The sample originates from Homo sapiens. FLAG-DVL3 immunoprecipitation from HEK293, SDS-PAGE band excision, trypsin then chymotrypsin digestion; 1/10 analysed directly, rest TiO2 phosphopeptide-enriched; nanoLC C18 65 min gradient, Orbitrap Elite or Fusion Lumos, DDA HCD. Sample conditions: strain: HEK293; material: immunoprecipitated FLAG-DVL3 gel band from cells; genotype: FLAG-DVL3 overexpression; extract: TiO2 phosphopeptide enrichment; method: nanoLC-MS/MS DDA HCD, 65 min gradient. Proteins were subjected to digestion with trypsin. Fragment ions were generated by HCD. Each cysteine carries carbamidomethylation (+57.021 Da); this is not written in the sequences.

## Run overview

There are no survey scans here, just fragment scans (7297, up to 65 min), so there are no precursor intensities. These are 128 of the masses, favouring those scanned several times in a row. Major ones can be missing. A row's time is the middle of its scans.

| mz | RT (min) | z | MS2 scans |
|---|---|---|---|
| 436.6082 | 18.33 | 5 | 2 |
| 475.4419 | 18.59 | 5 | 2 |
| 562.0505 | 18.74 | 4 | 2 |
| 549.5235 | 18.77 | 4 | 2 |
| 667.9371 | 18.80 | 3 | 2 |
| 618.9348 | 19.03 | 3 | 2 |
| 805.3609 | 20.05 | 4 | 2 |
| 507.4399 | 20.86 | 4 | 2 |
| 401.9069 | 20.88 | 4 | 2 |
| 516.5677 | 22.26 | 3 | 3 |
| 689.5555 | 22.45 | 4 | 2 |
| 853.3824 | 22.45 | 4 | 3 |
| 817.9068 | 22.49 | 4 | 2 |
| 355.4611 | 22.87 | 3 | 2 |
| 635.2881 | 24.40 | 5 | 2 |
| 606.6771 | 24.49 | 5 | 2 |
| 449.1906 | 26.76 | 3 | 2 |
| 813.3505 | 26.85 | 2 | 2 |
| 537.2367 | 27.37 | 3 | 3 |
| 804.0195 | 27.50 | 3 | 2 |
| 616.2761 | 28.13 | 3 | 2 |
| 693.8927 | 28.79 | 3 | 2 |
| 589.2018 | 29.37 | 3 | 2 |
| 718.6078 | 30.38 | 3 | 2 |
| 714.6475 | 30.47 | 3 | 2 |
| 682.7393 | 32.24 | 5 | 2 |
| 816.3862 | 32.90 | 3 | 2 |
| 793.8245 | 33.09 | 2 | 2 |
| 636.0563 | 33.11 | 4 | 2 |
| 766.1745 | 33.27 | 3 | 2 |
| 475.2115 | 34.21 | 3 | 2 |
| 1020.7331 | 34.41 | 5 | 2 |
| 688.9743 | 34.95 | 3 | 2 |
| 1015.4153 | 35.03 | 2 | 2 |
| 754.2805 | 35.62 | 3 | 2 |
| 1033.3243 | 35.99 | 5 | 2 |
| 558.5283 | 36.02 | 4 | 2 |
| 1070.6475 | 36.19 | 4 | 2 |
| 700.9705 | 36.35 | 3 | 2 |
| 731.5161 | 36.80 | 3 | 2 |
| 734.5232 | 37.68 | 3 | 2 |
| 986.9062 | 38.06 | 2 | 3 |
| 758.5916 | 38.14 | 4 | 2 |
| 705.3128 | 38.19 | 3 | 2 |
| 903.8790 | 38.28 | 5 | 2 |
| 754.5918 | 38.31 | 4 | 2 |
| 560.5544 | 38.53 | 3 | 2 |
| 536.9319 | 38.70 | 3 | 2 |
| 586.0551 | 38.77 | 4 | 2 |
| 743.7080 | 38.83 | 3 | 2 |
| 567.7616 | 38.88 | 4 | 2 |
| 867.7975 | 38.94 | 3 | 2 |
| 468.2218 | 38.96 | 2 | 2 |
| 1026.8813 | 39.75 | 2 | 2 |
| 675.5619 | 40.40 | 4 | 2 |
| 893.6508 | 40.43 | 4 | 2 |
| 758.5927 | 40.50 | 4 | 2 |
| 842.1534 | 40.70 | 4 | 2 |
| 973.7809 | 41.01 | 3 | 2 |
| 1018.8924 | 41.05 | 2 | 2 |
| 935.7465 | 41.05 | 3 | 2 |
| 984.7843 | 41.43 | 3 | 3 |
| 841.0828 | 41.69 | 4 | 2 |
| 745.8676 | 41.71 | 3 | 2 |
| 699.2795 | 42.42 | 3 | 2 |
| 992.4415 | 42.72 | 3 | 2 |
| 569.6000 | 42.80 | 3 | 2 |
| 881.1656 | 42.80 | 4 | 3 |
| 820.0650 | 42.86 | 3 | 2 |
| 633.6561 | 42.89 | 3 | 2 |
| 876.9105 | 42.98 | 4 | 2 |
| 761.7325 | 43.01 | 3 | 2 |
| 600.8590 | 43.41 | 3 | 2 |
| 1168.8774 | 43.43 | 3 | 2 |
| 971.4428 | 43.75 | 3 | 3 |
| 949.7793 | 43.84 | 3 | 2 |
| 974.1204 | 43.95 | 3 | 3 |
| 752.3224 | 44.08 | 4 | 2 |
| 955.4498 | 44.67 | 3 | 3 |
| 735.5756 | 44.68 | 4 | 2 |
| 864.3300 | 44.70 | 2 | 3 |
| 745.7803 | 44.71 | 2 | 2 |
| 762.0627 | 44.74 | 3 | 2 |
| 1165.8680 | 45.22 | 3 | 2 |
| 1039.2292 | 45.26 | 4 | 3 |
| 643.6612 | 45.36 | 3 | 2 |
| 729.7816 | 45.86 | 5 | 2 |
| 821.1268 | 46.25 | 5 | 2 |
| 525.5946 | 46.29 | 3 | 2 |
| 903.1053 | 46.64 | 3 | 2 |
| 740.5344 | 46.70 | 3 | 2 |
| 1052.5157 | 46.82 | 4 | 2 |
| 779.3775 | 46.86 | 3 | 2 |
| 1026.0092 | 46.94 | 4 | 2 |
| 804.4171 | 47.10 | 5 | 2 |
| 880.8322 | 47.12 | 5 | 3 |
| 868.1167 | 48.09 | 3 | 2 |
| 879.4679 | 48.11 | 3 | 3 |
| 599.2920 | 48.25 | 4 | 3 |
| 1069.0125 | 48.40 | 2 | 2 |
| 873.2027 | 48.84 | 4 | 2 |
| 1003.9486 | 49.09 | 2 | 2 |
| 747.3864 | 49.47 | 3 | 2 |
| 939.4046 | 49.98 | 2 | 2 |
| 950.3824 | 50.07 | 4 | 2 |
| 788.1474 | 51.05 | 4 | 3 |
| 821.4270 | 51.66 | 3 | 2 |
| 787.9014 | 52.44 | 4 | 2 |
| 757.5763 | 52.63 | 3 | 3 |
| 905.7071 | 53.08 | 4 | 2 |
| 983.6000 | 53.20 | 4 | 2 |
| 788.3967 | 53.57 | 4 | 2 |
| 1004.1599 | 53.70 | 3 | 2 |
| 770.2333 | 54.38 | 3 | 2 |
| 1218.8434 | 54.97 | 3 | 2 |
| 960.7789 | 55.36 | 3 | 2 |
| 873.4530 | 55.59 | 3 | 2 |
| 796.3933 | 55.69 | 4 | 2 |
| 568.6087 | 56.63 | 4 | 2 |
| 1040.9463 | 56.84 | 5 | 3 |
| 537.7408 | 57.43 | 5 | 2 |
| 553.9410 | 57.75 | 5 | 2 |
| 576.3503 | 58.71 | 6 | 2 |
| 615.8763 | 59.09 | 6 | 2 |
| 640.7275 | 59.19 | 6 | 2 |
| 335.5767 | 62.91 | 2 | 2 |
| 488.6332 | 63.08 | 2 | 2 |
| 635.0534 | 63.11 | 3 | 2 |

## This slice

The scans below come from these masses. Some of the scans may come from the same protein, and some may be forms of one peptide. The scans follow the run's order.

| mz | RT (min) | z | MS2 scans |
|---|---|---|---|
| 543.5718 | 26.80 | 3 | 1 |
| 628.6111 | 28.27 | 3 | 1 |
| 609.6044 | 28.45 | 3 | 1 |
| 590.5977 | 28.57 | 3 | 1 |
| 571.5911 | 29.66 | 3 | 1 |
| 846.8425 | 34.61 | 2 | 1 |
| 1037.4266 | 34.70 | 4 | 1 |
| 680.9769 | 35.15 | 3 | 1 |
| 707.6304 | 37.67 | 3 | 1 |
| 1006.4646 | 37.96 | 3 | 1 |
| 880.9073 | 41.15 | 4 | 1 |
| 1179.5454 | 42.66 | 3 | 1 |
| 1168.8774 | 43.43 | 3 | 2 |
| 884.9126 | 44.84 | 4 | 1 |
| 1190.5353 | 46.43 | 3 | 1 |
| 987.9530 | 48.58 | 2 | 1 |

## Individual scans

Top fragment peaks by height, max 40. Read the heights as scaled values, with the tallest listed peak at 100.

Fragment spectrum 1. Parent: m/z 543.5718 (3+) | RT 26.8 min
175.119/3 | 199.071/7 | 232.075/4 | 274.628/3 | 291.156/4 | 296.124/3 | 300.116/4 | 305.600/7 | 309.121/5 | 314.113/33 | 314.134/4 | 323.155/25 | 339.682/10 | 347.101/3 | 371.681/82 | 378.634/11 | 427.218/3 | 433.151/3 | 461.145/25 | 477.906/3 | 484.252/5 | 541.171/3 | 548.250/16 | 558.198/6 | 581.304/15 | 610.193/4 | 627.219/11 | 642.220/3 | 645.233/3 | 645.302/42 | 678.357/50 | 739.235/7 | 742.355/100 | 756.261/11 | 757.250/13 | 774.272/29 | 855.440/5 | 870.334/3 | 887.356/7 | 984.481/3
Ranking: {"CADNPSELPPPM(ox)ER": "very likely"}
Protein: Segment polarity protein dishevelled homolog DVL-3 (DVL3, Q92997)
Explained peaks:
175.12,y1
232.08,b2
274.63,y4^2
291.16,y5-64^2
296.12,internal PSE-18
314.13,internal PSE
323.16,y5^2
339.68,y6-64^2
347.10,b3
371.68,y6^2
427.22,internal PSEL
433.15,a4
461.15,b4
484.25,y4-64
541.17,b5-17
548.25,y4
558.20,b5
581.30,y5-64
627.22,b6-18
645.23,b6
645.30,y5
678.36,y6-64
742.36,y6
756.26,b7-18
757.25,b7-17
774.27,b7
855.44,y7
870.33,b8-17
887.36,b8
984.48,y8

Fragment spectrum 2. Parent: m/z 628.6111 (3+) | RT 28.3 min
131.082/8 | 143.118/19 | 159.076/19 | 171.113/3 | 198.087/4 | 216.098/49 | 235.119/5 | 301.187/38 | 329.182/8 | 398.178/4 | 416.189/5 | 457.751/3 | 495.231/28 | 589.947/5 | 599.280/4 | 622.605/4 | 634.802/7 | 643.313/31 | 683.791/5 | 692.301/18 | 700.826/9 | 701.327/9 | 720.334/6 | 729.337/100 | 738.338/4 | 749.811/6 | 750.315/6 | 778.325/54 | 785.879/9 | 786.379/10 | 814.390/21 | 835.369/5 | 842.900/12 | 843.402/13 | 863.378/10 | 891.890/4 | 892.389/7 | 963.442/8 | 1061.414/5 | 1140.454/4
Ranking: {"TGGIGDS(ph)RPPSFHPHAGGG": "likely", "TGGIGDSRPPS(ph)FHPHAGGG": "long shot"}
Protein: Segment polarity protein dishevelled homolog DVL-3 (DVL3, Q92997)
Explained peaks, assuming the first:
131.08,a2
143.12,internal GI-28
159.08,b2
171.11,internal GI
198.09,b3-18
216.10,b3
235.12,internal HP
301.19,a4
329.18,b4
398.18,y5
495.23,y6
622.61,p-18^3
643.31,y13-98^2
683.79,y13-17^2
692.30,y13^2
700.83,y14-98^2
701.33,y14-98^2 iso1
729.34,y15-98^2
749.81,y14^2
750.32,y14^2 iso1
778.33,y15^2
785.88,y16-98^2
786.38,y16-98^2 iso1
814.39,y17-98^2
842.90,y18-98^2
843.40,y18-98^2 iso1
863.38,y17^2
891.89,y18^2
892.39,y18^2 iso1
963.44,y10

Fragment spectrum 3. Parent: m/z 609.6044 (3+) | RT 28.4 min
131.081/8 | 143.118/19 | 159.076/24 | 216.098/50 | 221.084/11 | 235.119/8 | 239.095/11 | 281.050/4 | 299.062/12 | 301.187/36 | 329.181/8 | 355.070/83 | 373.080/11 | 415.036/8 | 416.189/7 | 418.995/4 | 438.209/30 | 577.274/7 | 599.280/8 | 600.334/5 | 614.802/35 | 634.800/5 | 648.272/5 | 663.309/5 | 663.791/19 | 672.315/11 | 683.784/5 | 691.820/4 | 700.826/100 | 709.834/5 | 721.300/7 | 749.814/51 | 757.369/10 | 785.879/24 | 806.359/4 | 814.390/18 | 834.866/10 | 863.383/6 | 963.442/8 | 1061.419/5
Ranking: {"TGGIGDSRPPS(ph)FHPHAGG": "toss-up", "TGGIGDS(ph)RPPSFHPHAGG": "long shot"}
Protein: Segment polarity protein dishevelled homolog DVL-3 (DVL3, Q92997)
Explained peaks, assuming the first:
131.08,a2
159.08,b2
216.10,b3
235.12,internal HP
301.19,a4
329.18,b4
416.19,internal GDSR
438.21,y5
614.80,y12-98^2
663.79,y12^2
672.32,y13-98^2
700.83,y14-98^2
721.30,y13^2
749.81,y14^2
757.37,y15-98^2
785.88,y16-98^2
806.36,y15^2
814.39,y17-98^2
834.87,y16^2
863.38,y17^2

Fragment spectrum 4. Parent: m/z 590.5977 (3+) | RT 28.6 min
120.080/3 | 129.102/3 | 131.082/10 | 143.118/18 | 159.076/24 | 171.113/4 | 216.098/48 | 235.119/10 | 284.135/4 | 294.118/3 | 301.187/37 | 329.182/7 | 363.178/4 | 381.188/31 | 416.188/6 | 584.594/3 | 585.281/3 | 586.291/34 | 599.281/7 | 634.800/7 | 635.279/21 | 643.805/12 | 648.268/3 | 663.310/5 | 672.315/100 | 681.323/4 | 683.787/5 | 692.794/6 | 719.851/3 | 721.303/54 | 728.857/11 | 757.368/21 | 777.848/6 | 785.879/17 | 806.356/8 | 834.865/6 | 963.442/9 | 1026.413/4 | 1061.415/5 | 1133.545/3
Ranking: {"TGGIGDSRPPS(ph)FHPHAG": "very likely", "TGGIGDS(ph)RPPSFHPHAG": "long shot"}
Protein: Segment polarity protein dishevelled homolog DVL-3 (DVL3, Q92997)
Explained peaks, assuming the first:
120.08,Imm-F
131.08,a2
143.12,internal GI-28
159.08,b2
171.11,internal GI
216.10,b3
235.12,internal HP
284.14,y3
301.19,a4
329.18,b4
363.18,y4-18
381.19,y4
416.19,internal GDSR
584.59,p-18^3
586.29,y11-98^2
635.28,y11^2
643.81,y12-98^2
672.32,y13-98^2
683.79,y12-18^2
692.79,y12^2
721.30,y13^2
728.86,y14-98^2
757.37,y15-98^2
777.85,y14^2
785.88,y16-98^2
806.36,y15^2
834.87,y16^2
1026.41,y9

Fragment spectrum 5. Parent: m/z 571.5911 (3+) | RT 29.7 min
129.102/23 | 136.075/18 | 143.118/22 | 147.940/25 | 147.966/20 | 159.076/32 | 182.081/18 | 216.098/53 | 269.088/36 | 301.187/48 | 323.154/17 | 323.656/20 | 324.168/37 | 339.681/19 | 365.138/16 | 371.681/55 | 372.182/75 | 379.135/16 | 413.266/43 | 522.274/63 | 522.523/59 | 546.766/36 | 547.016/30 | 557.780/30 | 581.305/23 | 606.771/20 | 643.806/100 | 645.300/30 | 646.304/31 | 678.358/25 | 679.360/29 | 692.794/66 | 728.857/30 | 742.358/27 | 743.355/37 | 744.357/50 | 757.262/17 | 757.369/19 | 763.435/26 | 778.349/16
Relative to scan 4, the neutral mass is about 57.02 Da lighter. The peaks in common include that scan's b2 and b3. Shifted by that mass, divided by the ion's charge: that scan's y4 to 324.17 (y3 here), y11^2 to 606.77 (y10^2 here), y13^2 to 692.79 (y12^2 here).
Ranking: {"TGGIGDSRPPS(ph)FHPHA": "likely", "TGGIGDS(ph)RPPSFHPHA": "long shot"}
Protein: Segment polarity protein dishevelled homolog DVL-3 (DVL3, Q92997)
Explained peaks, assuming the first:
159.08,b2
216.10,b3
324.17,y3
557.78,y10-98^2
606.77,y10^2
643.81,y12-98^2
692.79,y12^2
728.86,y14-98^2
744.36,b8
757.37,y15-98^2

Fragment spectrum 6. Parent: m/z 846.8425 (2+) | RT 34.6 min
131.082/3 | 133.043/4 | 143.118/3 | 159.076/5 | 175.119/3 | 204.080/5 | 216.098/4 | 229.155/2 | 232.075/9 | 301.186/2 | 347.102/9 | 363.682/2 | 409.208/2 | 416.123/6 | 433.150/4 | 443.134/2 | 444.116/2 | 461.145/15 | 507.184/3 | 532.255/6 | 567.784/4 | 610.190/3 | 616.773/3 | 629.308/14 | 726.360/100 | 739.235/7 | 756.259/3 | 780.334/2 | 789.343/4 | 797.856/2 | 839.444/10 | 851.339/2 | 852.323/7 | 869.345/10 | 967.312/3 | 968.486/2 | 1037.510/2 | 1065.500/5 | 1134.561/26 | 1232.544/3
Compared with scan 1, this peptide measures about 63.98 Da heavier. Recurring here: scan 1's b2, b3, b4 and y1.
Ranking: {"CADNPS(ph)ELPPPMER": "near certain"}
Protein: Segment polarity protein dishevelled homolog DVL-3 (DVL3, Q92997)
Explained peaks:
133.04,a1
175.12,y1
204.08,a2
232.08,b2
347.10,b3
433.15,a4
443.13,b4-18
444.12,b4-17
461.15,b4
507.18,internal PS(ph)EL
532.26,y4
567.78,y10-98^2
616.77,y10^2
629.31,y5
726.36,y6
756.26,b7-98
797.86,p-98^2
839.44,y7
869.35,b8-98
968.49,y8
1037.51,y9-98
1134.56,y10-98
1232.54,y10

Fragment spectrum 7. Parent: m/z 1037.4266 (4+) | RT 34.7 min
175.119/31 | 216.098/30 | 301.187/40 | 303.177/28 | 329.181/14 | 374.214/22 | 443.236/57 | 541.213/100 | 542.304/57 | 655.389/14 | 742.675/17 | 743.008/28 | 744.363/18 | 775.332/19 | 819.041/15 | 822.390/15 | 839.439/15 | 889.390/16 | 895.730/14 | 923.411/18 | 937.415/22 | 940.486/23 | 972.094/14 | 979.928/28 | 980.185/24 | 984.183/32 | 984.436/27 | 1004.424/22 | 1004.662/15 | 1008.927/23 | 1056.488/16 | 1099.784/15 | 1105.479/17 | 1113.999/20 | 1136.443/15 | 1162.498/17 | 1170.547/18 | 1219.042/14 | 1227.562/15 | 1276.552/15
Ranking: {"TGGIGDSRPPSFHPHAGGGS(ph)QENLDNDTETDS(ph)LVS(ph)AQR": "toss-up", "TGGIGDSRPPS(ph)FHPHAGGGSQENLDNDTETDS(ph)LVS(ph)AQR": "long shot"}
Protein: Segment polarity protein dishevelled homolog DVL-3 (DVL3, Q92997), if the peptide is right
Explained peaks, assuming the first:
175.12,y1
216.10,b3
301.19,a4
303.18,y2
329.18,b4
374.21,y3
443.24,y4-98
541.21,y4
542.30,y5-98
655.39,y6-98
744.36,b8
775.33,b23^3
822.39,y7-98
889.39,b26^3
937.42,y8-98
1004.42,b29^3
1056.49,b22-98^2
1105.48,b22^2
1136.44,y9
1162.50,b23^2
1219.04,b24^2
1227.56,b25-98^2
1276.55,b25^2

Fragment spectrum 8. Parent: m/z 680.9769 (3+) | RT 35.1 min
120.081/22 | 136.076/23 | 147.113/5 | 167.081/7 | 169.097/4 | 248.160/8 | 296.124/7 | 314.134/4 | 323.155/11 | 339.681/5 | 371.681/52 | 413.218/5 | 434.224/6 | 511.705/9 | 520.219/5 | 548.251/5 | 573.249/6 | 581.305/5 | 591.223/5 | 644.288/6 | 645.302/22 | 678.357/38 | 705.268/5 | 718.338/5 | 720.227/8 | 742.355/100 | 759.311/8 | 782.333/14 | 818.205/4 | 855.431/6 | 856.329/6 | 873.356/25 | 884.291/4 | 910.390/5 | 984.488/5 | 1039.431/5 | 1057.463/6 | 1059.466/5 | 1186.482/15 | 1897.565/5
Relative to scan 1, this peptide measures about 412.22 Da heavier. Shared peaks include scan 1's y4, y5, y5^2, y6, y6^2, y7 and y8. Moved by the same mass: that scan's b2 to 644.29 (b6 here), b3 to 759.31 (b7 here), b4 to 873.36 (b8 here), b7 to 1186.48 (b11 here).
Ranking: {"PAPFCADNPSELPPPM(ox)ER": "near certain"}
Protein: Segment polarity protein dishevelled homolog DVL-3 (DVL3, Q92997)
Explained peaks:
120.08,Imm-F
169.10,b2
296.12,internal PSE-18
314.13,internal PSE
323.16,y5^2
339.68,y6-64^2
371.68,y6^2
413.22,b4
548.25,y4
573.25,b5
581.31,y5-64
591.22,internal PFCAD
644.29,b6
645.30,y5
678.36,y6-64
705.27,internal PFCADN
742.36,y6
759.31,b7
855.43,y7
856.33,b8-17
873.36,b8
984.49,y8
1039.43,b10-18
1186.48,b11

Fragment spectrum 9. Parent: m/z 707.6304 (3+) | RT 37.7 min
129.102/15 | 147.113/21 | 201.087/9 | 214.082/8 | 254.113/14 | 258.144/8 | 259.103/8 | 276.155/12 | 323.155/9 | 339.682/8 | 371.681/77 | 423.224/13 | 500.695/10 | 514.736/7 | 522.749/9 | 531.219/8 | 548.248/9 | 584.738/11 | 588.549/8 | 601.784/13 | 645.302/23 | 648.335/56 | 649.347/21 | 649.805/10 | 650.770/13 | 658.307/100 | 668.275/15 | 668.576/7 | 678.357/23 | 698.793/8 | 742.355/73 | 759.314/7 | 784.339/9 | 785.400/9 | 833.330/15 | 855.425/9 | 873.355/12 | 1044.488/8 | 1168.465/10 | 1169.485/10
Against scan 8, this peptide measures about 79.96 Da heavier. Shared peaks include that scan's b7, b8, y4, y5, y5^2, y6 and y6^2.
Ranking: {"PAPFCADNPS(ph)ELPPPM(ox)ER": "very likely"}
Protein: Segment polarity protein dishevelled homolog DVL-3 (DVL3, Q92997)
Explained peaks:
323.16,y5^2
339.68,y6-64^2
371.68,y6^2
531.22,y4-17
548.25,y4
645.30,y5
678.36,y6-64
742.36,y6
759.31,b7
873.36,b8
1168.47,b11-98

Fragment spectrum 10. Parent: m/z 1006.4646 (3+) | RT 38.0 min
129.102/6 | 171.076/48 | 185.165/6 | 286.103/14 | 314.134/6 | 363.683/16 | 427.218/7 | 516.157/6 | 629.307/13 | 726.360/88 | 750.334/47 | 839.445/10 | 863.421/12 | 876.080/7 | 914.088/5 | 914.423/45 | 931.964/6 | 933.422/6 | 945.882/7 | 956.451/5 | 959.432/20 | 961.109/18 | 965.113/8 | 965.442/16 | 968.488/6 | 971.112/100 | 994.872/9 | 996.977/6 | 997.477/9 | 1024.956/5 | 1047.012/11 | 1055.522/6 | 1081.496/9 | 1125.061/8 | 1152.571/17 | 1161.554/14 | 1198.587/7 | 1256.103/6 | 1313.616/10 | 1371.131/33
Relative to scan 6, the neutral mass is about 1324.70 Da heavier. Shared peaks include scan 6's y5, y6, y7 and y8.
Ranking: {"LVSAEGSHPDPAPFCADNPSELPPPMER": "very likely"}
Protein: Segment polarity protein dishevelled homolog DVL-3 (DVL3, Q92997)
Explained peaks:
185.17,a2
314.13,internal PSE
363.68,y6^2
427.22,internal PSEL
629.31,y5
726.36,y6
839.45,y7
968.49,y8
1055.52,y9
1152.57,y10
1161.55,b12

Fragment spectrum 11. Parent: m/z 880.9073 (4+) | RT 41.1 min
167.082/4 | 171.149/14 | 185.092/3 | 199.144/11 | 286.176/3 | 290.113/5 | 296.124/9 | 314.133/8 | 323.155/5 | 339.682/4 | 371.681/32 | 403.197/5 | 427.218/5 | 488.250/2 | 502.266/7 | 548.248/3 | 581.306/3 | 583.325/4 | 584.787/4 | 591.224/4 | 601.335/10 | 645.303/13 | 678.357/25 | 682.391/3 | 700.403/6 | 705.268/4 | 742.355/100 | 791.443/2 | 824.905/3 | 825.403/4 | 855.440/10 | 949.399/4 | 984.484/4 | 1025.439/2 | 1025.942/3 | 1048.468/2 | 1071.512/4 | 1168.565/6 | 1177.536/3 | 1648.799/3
Ranking: {"VVSW(ox)LVSAEGSHPDPAPFCADNPSELPPPM(ox)ER": "toss-up"}
Protein: Segment polarity protein dishevelled homolog DVL-3 (DVL3, Q92997), if the peptide is right
Explained peaks:
167.08,internal PS-18
171.15,a2
185.09,internal PS
199.14,b2
286.18,b3
290.11,internal SW(ox)
296.12,internal PSE-18
314.13,internal PSE
323.16,y5^2
339.68,y6-64^2
371.68,y6^2
403.20,internal SW(ox)L
427.22,internal PSEL
488.25,b4
502.27,internal VSW(ox)L
548.25,y4
581.31,y5-64
583.33,b5-18
584.79,y10^2
591.22,internal PFCAD
601.34,b5
645.30,y5
678.36,y6-64
682.39,b6-18
700.40,b6
705.27,internal PFCADN
742.36,y6
791.44,y7-64
824.91,b16^2
825.40,b16^2 iso1
855.44,y7
984.48,y8
1071.51,y9
1168.57,y10
1648.80,b16

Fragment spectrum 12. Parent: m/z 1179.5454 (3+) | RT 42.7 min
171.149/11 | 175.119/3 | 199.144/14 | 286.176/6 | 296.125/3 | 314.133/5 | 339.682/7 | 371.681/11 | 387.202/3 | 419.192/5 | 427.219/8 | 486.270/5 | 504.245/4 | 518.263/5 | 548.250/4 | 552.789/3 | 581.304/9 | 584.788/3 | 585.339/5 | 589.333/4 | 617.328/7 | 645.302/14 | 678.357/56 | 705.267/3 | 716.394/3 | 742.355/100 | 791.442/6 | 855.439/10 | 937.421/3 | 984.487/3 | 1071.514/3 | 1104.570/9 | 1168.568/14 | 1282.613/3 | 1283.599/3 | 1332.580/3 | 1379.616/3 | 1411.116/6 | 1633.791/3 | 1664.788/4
Ranking: {"VVSW(diox)LVSAEGSHPDPAPFCADNPSELPPPM(ox)ER": "toss-up"}
Protein: Segment polarity protein dishevelled homolog DVL-3 (DVL3, Q92997), if the peptide is right
Explained peaks:
171.15,a2
175.12,y1
199.14,b2
286.18,b3
296.13,internal PSE-18
314.13,internal PSE
339.68,y6-64^2
371.68,y6^2
419.19,internal SW(diox)L
427.22,internal PSEL
504.25,b4
518.26,internal VSW(diox)L
548.25,y4
552.79,y10-64^2
581.30,y5-64
584.79,y10^2
589.33,a5
617.33,b5
645.30,y5
678.36,y6-64
705.27,internal PFCADN
716.39,b6
742.36,y6
791.44,y7-64
855.44,y7
984.49,y8
1071.51,y9
1104.57,y10-64
1168.57,y10
1282.61,y11
1332.58,b25-18^2
1379.62,y12-18
1411.12,y26^2
1664.79,b16

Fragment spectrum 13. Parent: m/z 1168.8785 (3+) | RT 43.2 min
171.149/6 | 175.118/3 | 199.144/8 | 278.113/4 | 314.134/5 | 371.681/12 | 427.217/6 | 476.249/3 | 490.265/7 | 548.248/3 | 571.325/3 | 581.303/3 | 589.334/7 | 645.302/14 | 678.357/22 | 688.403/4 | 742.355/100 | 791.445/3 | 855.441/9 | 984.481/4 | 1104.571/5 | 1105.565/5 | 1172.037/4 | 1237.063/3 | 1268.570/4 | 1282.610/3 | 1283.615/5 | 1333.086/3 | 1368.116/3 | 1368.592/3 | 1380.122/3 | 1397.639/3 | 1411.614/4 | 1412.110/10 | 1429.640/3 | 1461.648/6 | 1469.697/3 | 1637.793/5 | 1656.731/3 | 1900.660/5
Against scan 8, the neutral mass is about 1463.70 Da heavier. Recurring here: that scan's y4, y5, y6, y6^2, y7 and y8.
Ranking: {"VVSWLVSAEGSHPDPAPFCADNPSELPPPM(ox)ER": "very likely"}
Protein: Segment polarity protein dishevelled homolog DVL-3 (DVL3, Q92997)
Explained peaks:
171.15,a2
175.12,y1
199.14,b2
314.13,internal PSE
371.68,y6^2
427.22,internal PSEL
548.25,y4
581.30,y5-64
645.30,y5
678.36,y6-64
742.36,y6
791.45,y7-64
855.44,y7
984.48,y8
1104.57,y10-64
1105.57,y10-64 iso1
1282.61,y11
1397.64,y12

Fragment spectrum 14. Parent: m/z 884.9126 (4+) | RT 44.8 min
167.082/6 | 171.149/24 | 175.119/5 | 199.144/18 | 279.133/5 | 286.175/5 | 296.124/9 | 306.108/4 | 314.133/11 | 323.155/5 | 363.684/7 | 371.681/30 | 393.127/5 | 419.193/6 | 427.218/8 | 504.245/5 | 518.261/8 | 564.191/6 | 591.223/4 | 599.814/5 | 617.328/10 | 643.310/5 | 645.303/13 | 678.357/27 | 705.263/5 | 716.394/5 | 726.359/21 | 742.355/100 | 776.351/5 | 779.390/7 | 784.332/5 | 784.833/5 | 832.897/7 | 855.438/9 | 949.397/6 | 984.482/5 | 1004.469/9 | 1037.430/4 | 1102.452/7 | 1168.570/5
Ranking: {"VVSW(diox)LVSAEGSHPDPAPFCADNPSELPPPM(ox)ER": "long shot"}
Protein: Segment polarity protein dishevelled homolog DVL-3 (DVL3, Q92997), if the peptide is right
Explained peaks:
171.15,a2
175.12,y1
199.14,b2
286.18,b3
296.12,internal PSE-18
306.11,internal SW(diox)
314.13,internal PSE
323.16,y5^2
371.68,y6^2
419.19,internal SW(diox)L
427.22,internal PSEL
504.25,b4
518.26,internal VSW(diox)L
591.22,internal PFCAD
617.33,b5
645.30,y5
678.36,y6-64
705.26,internal PFCADN
716.39,b6
742.36,y6
832.90,b16^2
855.44,y7
984.48,y8
1168.57,y10

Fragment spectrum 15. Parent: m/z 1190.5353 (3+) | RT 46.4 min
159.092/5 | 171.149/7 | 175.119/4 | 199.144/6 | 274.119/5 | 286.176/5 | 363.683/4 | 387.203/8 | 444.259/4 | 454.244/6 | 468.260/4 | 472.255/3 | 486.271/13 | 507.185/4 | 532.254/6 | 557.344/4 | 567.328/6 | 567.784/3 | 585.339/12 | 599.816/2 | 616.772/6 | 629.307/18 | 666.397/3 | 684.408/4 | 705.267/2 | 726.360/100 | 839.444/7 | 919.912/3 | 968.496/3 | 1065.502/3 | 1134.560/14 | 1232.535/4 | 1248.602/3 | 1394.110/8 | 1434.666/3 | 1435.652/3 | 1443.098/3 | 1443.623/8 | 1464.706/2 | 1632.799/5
Ranking: {"VVSWLVSAEGSHPDPAPFCADNPS(ph)ELPPPMER picked at isotope +1": "near certain"}
Protein: Segment polarity protein dishevelled homolog DVL-3 (DVL3, Q92997)
Explained peaks:
159.09,Imm-W
171.15,a2
175.12,y1
199.14,b2
274.12,internal SW
286.18,b3
363.68,y6^2
387.20,internal SWL
444.26,a4
454.24,b4-18
472.26,b4
486.27,internal VSWL
507.19,internal PS(ph)EL
532.25,y4
557.34,a5
567.33,b5-18
567.78,y10-98^2
585.34,b5
616.77,y10^2
629.31,y5
666.40,b6-18
684.41,b6
705.27,internal PFCADN
726.36,y6
839.44,y7
919.91,y16-98^2
1134.56,y10-98
1232.54,y10
1248.60,y11-98
1394.11,y26-98^2
1434.67,y13-98
1443.10,y26^2
1464.71,b14
1632.80,b16

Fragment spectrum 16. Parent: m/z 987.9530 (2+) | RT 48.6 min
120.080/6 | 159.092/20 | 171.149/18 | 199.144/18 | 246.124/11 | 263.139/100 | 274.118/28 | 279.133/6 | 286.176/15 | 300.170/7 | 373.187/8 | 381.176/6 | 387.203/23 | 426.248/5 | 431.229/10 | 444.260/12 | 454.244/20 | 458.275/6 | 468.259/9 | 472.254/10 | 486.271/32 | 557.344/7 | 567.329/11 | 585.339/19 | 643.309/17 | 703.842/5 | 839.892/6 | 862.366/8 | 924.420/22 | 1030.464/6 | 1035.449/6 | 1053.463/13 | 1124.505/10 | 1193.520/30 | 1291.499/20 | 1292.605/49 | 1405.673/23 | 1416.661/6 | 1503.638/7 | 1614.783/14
Ranking: {"VVSWLVS(ph)AEGSHPDPAPF": "near certain"}
Protein: Segment polarity protein dishevelled homolog DVL-3 (DVL3, Q92997)
Explained peaks:
120.08,Imm-F
159.09,Imm-W
171.15,a2
199.14,b2
246.12,internal SW-28
263.14,y2
274.12,internal SW
286.18,b3
300.17,internal WL
373.19,internal VSW
381.18,internal PDPA
387.20,internal SWL
431.23,y4
444.26,a4
454.24,b4-18
472.25,b4
486.27,internal VSWL
557.34,a5
567.33,b5-18
585.34,b5
643.31,y6
839.89,y16-98^2
924.42,y9
1035.45,y10-18
1053.46,y10
1124.51,y11
1193.52,y12-98
1291.50,y12
1405.67,y14-98
1503.64,y14
1614.78,b16-98

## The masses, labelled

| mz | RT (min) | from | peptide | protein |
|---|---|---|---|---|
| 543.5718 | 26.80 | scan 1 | CADNPSELPPPM(ox)ER | DVL3 |
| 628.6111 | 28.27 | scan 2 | TGGIGDS(ph)RPPSFHPHAGGG (site uncertain) | DVL3 |
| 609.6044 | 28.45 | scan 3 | TGGIGDSRPPS(ph)FHPHAGG (site uncertain) | DVL3 |
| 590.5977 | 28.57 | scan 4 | TGGIGDSRPPS(ph)FHPHAG (site uncertain) | DVL3 |
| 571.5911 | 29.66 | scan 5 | TGGIGDSRPPS(ph)FHPHA (site uncertain) | DVL3 |
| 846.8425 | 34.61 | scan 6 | CADNPS(ph)ELPPPMER | DVL3 |
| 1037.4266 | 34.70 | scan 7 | TGGIGDSRPPSFHPHAGGGS(ph)QENLDNDTETDS(ph)LVS(ph)AQR (only a guess) | DVL3, if the peptide is right |
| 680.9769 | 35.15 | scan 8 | PAPFCADNPSELPPPM(ox)ER | DVL3 |
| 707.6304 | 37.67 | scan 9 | PAPFCADNPS(ph)ELPPPM(ox)ER | DVL3 |
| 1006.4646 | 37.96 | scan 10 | LVSAEGSHPDPAPFCADNPSELPPPMER | DVL3 |
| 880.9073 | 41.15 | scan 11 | VVSW(ox)LVSAEGSHPDPAPFCADNPSELPPPM(ox)ER (only a guess) | DVL3, if the peptide is right |
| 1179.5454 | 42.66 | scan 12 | VVSW(diox)LVSAEGSHPDPAPFCADNPSELPPPM(ox)ER (only a guess) | DVL3, if the peptide is right |
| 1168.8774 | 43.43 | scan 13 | VVSWLVSAEGSHPDPAPFCADNPSELPPPM(ox)ER | DVL3 |
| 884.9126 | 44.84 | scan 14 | VVSW(diox)LVSAEGSHPDPAPFCADNPSELPPPM(ox)ER (only a guess) | DVL3, if the peptide is right |
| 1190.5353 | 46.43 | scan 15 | VVSWLVSAEGSHPDPAPFCADNPS(ph)ELPPPMER picked at isotope +1 | DVL3 |
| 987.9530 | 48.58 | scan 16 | VVSWLVS(ph)AEGSHPDPAPF | DVL3 |

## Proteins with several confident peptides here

- Scans 1, 2, 3, 4, 5, 6, 8, 9, 10, 13, 15 and 16: 9 peptides of Segment polarity protein dishevelled homolog DVL-3 (DVL3, Q92997). These scans cover residues 74-124 of its 716 residues. Scans 7, 11, 12 and 14 may belong here too.